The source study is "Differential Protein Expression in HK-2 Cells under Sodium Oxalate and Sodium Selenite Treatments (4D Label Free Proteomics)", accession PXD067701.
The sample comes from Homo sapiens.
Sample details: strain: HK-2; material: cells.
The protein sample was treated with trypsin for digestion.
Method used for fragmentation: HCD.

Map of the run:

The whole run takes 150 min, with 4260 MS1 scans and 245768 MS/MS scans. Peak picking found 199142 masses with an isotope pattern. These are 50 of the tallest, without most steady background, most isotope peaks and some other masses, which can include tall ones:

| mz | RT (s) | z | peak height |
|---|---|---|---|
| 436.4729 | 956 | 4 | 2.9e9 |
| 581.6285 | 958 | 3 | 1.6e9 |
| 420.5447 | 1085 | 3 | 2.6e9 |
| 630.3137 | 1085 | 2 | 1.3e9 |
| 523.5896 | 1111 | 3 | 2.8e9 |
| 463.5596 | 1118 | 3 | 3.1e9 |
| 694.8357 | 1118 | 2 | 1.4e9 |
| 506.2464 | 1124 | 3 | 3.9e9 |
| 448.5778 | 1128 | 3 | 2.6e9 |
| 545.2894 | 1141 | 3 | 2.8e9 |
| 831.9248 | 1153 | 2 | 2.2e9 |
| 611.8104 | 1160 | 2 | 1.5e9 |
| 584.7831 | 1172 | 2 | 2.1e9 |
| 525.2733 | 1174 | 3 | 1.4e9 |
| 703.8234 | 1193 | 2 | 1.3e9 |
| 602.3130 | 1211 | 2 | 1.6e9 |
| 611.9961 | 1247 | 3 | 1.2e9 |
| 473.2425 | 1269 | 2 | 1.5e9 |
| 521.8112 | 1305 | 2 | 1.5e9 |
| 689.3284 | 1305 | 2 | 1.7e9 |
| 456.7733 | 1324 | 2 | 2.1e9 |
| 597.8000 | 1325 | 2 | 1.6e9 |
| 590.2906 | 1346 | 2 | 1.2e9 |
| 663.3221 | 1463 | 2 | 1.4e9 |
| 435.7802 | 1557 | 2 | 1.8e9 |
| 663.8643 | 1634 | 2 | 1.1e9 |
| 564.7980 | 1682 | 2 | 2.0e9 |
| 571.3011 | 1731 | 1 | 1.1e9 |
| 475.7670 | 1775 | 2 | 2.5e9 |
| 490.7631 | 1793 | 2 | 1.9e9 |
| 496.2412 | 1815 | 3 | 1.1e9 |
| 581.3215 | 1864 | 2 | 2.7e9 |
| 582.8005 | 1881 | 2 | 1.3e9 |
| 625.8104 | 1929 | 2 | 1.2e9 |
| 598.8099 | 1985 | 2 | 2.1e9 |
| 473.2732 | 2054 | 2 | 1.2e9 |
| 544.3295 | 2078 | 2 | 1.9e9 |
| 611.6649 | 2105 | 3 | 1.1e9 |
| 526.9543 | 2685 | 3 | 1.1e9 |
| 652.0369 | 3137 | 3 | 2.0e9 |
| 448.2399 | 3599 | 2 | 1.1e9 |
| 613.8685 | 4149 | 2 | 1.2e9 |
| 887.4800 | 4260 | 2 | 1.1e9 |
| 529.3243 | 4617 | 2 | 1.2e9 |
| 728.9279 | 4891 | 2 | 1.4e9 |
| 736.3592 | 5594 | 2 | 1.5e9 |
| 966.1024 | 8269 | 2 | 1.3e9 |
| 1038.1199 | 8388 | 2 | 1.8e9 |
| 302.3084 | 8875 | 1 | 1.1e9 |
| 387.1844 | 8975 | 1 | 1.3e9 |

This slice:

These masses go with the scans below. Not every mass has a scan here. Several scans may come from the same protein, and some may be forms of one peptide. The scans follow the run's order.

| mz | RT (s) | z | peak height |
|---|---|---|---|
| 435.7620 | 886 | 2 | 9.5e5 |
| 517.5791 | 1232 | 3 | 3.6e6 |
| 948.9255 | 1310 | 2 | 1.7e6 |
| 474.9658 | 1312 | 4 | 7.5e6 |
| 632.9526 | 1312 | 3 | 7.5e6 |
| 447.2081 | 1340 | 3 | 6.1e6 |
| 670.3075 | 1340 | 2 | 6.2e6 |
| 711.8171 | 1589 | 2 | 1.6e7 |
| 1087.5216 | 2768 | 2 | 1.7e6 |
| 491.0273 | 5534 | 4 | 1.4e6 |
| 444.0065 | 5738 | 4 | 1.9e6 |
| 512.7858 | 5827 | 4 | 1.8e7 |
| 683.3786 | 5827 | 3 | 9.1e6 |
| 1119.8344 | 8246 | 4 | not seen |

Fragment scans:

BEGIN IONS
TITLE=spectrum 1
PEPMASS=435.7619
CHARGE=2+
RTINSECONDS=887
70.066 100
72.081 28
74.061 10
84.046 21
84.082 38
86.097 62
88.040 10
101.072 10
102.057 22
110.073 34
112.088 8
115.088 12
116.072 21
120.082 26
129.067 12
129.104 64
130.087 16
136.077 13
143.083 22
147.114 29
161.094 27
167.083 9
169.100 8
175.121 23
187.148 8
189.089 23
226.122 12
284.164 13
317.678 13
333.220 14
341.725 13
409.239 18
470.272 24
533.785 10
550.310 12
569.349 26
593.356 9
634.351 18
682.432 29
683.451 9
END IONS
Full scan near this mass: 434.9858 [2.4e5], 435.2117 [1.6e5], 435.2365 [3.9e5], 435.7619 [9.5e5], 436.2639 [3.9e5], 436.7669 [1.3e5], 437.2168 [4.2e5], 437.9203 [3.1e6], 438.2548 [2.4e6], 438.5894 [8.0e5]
What it could be:
1. STLVHSVK (confidence 0.99)
From: Bcl-2-associated transcription factor 1 (BCLAF1, Q9NYF8)
Explained peaks: 147.114 -> y_1 | 333.220 -> y_3 | 470.272 -> y_4 | 569.349 -> y_5 | 682.432 -> y_6 | 341.725 -> y_6^2 | 189.089 -> b_2 | 129.104 -> y_1-18 | 130.087 -> y_1-17 | 284.164 -> b_3-18 | 161.094 -> a_2 | 72.081 -> imm. V | 74.061 -> imm. T | 84.082 -> imm. K-17 | 86.097 -> imm. L/I | 110.073 -> imm. H

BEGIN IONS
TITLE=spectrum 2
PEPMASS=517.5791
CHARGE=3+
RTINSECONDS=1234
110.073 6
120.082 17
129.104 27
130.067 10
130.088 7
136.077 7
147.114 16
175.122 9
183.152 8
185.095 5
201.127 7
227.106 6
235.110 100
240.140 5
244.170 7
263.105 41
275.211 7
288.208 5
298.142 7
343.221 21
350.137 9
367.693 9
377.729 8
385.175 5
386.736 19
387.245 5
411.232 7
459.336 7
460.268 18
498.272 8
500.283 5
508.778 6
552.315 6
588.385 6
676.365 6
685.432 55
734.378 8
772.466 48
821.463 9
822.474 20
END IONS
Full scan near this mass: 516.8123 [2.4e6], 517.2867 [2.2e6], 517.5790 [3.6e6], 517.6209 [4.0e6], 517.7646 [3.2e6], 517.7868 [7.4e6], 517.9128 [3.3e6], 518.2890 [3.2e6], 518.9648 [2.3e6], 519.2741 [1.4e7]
What it could be:
1. KEEEWDPEYTPK (confidence 0.45)
From: Bcl-2-associated transcription factor 1 (BCLAF1, Q9NYF8), if the peptide is right
Explained peaks: 147.114 -> y_1 | 244.170 -> y_2 | 734.378 -> y_6 | 367.693 -> y_6^2 | 129.104 -> y_1-18 | 130.088 -> y_1-17 | 185.095 -> b_3-18^2 | 136.077 -> imm. Y

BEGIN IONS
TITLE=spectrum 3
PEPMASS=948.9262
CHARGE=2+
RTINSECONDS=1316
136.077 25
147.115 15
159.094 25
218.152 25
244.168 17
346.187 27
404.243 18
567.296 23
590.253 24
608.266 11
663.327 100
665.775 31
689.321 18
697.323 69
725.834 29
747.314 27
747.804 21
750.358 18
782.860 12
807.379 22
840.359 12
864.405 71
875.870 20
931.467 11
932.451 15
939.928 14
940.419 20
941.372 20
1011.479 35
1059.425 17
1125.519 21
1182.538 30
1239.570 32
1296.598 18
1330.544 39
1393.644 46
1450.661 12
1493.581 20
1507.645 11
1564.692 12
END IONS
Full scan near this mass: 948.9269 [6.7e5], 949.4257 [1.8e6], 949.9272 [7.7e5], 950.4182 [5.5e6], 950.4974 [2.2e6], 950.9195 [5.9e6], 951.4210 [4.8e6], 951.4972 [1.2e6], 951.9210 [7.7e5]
What it could be:
1. GTFHDDRDDGVDYWAK (confidence 0.90)
From: a variant or close relative of Bcl-2-associated transcription factor 1 (BCLAF1, Q9NYF8)
Explained peaks: 147.115 -> y_1 | 218.152 -> y_2 | 567.296 -> y_4 | 1059.425 -> b_9 | 608.266 -> b_11^2 | 1330.544 -> b_12 | 665.775 -> b_12^2 | 1493.581 -> b_13 | 747.314 -> b_13^2 | 840.359 -> b_14^2 | 875.870 -> b_15^2 | 939.928 -> precursor-18^2 | 940.419 -> precursor-17^2 | 136.077 -> imm. Y | 159.094 -> imm. W

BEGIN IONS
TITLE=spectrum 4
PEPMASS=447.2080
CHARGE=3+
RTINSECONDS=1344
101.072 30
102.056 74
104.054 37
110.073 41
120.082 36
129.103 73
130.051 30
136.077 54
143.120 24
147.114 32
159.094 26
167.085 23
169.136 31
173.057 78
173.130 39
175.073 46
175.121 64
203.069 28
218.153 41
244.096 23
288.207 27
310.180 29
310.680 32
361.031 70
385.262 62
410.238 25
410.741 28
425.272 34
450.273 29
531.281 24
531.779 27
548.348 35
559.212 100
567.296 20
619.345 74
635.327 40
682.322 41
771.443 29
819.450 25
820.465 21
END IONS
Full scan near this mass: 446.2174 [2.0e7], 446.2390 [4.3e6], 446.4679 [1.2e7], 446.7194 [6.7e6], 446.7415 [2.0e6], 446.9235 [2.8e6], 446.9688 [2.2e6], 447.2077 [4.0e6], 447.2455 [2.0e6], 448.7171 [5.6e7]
Against scan 3, this peptide measures about 557.24 Da lighter. The peaks in common include scan 3's y_1, y_2 and y_4.
What it could be:
1. DRDDGVDYWAK (confidence 0.99)
From: Bcl-2-associated transcription factor 1 (BCLAF1, Q9NYF8)
Explained peaks: 147.114 -> y_1 | 218.153 -> y_2 | 567.296 -> y_4 | 682.322 -> y_5 | 559.212 -> b_5 | 129.103 -> y_1-18 | 136.077 -> imm. Y | 159.094 -> imm. W

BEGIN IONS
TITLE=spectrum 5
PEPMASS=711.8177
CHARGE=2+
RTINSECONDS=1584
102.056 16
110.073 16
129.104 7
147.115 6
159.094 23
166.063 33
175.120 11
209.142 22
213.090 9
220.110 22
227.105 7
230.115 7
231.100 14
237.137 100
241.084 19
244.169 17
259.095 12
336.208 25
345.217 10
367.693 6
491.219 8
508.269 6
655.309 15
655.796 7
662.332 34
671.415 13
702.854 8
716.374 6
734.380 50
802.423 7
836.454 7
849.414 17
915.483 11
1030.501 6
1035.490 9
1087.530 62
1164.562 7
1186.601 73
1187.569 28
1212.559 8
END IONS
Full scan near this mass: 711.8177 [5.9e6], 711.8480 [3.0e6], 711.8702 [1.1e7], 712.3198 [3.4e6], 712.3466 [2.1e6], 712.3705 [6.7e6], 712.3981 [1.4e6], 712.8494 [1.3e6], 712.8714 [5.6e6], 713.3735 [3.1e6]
What it could be:
1. EEEWDPEYTPK (confidence 0.99)
From: Bcl-2-associated transcription factor 1 (BCLAF1, Q9NYF8) (or a close relative)
Explained peaks: 147.115 -> y_1 | 244.169 -> y_2 | 345.217 -> y_3 | 734.380 -> y_6 | 367.693 -> y_6^2 | 849.414 -> y_7 | 1035.490 -> y_8 | 259.095 -> b_2 | 129.104 -> y_1-18 | 716.374 -> y_6-18 | 241.084 -> b_2-18 | 102.056 -> a_1 | 231.100 -> a_2 | 491.219 -> int PEYT | 159.094 -> imm. W

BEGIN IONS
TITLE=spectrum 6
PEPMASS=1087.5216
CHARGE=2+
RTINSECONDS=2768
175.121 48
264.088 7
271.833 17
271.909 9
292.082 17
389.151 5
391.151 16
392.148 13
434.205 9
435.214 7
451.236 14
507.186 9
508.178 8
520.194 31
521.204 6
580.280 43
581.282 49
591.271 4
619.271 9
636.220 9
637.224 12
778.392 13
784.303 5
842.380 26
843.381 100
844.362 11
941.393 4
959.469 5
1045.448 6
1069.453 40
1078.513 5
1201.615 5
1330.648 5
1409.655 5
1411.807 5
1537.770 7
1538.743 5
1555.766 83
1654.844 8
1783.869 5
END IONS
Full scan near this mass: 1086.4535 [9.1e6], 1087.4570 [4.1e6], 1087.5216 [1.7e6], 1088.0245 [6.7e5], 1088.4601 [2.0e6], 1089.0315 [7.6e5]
What it could be:
1. C(cam)MVEVPQELETSTGHSLEK (confidence 0.90)
From: Leucine-rich repeat flightless-interacting protein 1 (LRRFIP1, Q32MZ4)
Explained peaks: 959.469 -> y_9 | 1201.615 -> y_11 | 1330.648 -> y_12 | 1555.766 -> y_14 | 778.392 -> y_14^2 | 1654.844 -> y_15 | 1783.869 -> y_16 | 292.082 -> b_2 | 391.151 -> b_3 | 520.194 -> b_4 | 619.271 -> b_5 | 844.362 -> b_7 | 1537.770 -> y_14-18 | 1538.743 -> y_14-17 | 1069.453 -> b_9-17 | 264.088 -> a_2 | 591.271 -> a_5 | 1078.513 -> precursor-18^2

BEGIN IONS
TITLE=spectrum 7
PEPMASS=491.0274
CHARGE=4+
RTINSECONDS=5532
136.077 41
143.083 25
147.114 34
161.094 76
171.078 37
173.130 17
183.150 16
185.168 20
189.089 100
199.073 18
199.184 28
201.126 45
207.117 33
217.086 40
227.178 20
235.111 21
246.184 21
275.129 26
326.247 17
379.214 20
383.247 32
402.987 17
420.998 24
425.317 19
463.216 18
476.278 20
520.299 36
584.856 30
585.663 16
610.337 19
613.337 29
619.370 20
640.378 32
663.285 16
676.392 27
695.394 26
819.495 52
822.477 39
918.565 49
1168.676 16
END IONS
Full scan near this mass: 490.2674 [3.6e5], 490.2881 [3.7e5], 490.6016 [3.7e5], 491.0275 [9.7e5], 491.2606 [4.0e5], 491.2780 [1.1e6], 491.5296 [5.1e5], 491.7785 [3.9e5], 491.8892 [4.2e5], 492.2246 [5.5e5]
What it could be:
1. TSESFIQHIVSLVHHVK (confidence 0.99)
From: Bcl-2-associated transcription factor 1 (BCLAF1, Q9NYF8)
Explained peaks: 147.114 -> y_1 | 246.184 -> y_2 | 383.247 -> y_3 | 520.299 -> y_4 | 619.370 -> y_5 | 819.495 -> y_7 | 918.565 -> y_8 | 584.856 -> y_10^2 | 822.477 -> y_14^2 | 189.089 -> b_2 | 640.378 -> y_11-17^2 | 171.078 -> b_2-18 | 161.094 -> a_2 | 173.130 -> int SL-28 | 199.073 -> int SE-18 | 201.126 -> int SL | 207.117 -> int SF-28 | 217.086 -> int SE | 235.111 -> int SF | 275.129 -> int HH | 379.214 -> int IQH

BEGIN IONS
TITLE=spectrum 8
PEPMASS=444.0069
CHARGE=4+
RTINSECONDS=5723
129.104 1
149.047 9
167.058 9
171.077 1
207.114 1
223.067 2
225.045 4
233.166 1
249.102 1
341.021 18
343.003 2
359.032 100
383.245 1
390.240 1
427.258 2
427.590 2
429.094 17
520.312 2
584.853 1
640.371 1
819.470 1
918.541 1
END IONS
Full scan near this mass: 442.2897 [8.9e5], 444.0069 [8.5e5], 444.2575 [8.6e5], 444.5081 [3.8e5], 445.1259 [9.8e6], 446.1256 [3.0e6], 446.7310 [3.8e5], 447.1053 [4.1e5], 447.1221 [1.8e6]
What it could be:
1. ESFIQHIVSLVHHVK (confidence 0.75)
From: Bcl-2-associated transcription factor 1 (BCLAF1, Q9NYF8), if the peptide is right
Explained peaks: 383.245 -> y_3 | 819.470 -> y_7 | 918.541 -> y_8 | 584.853 -> y_10^2 | 390.240 -> y_10^3 | 129.104 -> y_1-18 | 640.371 -> y_11-17^2

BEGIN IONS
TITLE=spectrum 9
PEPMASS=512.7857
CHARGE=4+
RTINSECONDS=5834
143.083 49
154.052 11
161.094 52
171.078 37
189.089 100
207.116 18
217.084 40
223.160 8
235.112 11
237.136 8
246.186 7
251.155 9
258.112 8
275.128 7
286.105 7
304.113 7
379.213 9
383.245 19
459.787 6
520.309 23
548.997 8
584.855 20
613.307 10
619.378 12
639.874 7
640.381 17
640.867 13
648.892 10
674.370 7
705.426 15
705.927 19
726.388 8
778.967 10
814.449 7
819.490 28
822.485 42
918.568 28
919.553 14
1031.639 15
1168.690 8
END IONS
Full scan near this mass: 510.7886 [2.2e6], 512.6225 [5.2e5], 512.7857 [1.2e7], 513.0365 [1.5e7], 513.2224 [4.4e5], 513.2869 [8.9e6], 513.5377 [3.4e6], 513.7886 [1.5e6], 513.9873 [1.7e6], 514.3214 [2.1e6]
Against scan 7, this peptide measures about 87.03 Da heavier. Recurring here: that scan's y_2, y_3, y_4, y_5, y_7, y_8, y_10^2 and y_14^2.
What it could be:
1. STSESFIQHIVSLVHHVK (confidence 0.99)
From: Bcl-2-associated transcription factor 1 (BCLAF1, Q9NYF8)
Explained peaks: 246.186 -> y_2 | 383.245 -> y_3 | 520.309 -> y_4 | 619.378 -> y_5 | 819.490 -> y_7 | 918.568 -> y_8 | 459.787 -> y_8^2 | 1031.639 -> y_9 | 1168.690 -> y_10 | 584.855 -> y_10^2 | 648.892 -> y_11^2 | 705.426 -> y_12^2 | 778.967 -> y_13^2 | 822.485 -> y_14^2 | 189.089 -> b_2 | 639.874 -> y_11-18^2 | 640.381 -> y_11-17^2 | 171.078 -> b_2-18 | 258.112 -> b_3-18 | 161.094 -> a_2 | 207.116 -> int SF-28 | 217.084 -> int SE | 223.160 -> int HI-28 | 235.112 -> int SF | 237.136 -> int VH | 251.155 -> int HI | 275.128 -> int HH | 379.213 -> int IQH | 705.927 -> y_12^2 isotope

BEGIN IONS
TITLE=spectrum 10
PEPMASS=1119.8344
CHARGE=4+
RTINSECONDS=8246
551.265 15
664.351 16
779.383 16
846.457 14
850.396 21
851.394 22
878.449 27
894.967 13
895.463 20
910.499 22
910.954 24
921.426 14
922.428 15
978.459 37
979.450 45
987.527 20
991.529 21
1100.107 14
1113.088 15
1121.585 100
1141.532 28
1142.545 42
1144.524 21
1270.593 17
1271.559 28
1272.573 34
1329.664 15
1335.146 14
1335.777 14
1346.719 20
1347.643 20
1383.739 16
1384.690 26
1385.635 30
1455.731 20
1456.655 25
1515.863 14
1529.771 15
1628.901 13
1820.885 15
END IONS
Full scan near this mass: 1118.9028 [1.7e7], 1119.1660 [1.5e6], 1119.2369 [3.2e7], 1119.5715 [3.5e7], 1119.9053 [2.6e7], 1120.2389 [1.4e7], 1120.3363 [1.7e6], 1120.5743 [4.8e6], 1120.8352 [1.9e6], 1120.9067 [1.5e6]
What it could be:
1. LGEHNIDVLEGNEQFINAAKIITHPNFN(deam)GNTLDNDIMLIK (confidence 0.35)
2. LGEHNIDVLEGNEQFINAAKIITHPN(deam)FNGNTLDNDIMLIK (confidence 0.05)
3. LGEHNIDVLEGNEQFIN(deam)AAKIITHPNFNGNTLDNDIMLIK (confidence 0.05)
4. LGEHNIDVLEGN(deam)EQFINAAKIITHPNFNGNTLDNDIMLIK (confidence 0.05)
The site of the modification is ambiguous.
From: Trypsin (P00761, Sus scrofa), a common contaminant, if the peptide is right
Explained peaks (top candidate): 1346.719 -> y_12 | 551.265 -> b_5 | 664.351 -> b_6 | 779.383 -> b_7 | 878.449 -> b_8 | 991.529 -> b_9

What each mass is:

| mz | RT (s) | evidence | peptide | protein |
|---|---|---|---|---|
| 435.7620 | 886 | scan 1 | STLVHSVK | BCLAF1 |
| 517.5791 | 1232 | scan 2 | KEEEWDPEYTPK (only a guess) | BCLAF1, if the peptide is right |
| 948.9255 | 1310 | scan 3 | GTFHDDRDDGVDYWAK | a variant or close relative of BCLAF1 |
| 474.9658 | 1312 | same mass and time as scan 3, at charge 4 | GTFHDDRDDGVDYWAK | a variant or close relative of BCLAF1 |
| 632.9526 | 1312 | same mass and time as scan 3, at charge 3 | GTFHDDRDDGVDYWAK | a variant or close relative of BCLAF1 |
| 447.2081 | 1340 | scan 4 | DRDDGVDYWAK | BCLAF1 |
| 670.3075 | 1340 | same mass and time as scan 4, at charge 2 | DRDDGVDYWAK | BCLAF1 |
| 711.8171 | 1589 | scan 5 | EEEWDPEYTPK | BCLAF1 (or a close relative) |
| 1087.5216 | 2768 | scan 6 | C(cam)MVEVPQELETSTGHSLEK | LRRFIP1 |
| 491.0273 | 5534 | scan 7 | TSESFIQHIVSLVHHVK | BCLAF1 |
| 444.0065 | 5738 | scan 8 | ESFIQHIVSLVHHVK (uncertain) | BCLAF1, if the peptide is right |
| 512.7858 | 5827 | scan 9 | STSESFIQHIVSLVHHVK | BCLAF1 |
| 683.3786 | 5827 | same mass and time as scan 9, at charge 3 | STSESFIQHIVSLVHHVK | BCLAF1 |
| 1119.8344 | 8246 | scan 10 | LGEHNIDVLEGNEQFINAAKIITHPNFN(deam)GNTLDNDIMLIK (only a guess) | Trypsin (P00761) of Sus scrofa, a contaminant, if the peptide is right |

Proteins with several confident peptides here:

- Scans 1, 3, 4, 5, 7 and 9: 6 peptides of Bcl-2-associated transcription factor 1 (BCLAF1, Q9NYF8) or of its close relatives. Scans 2 and 8 may belong here too.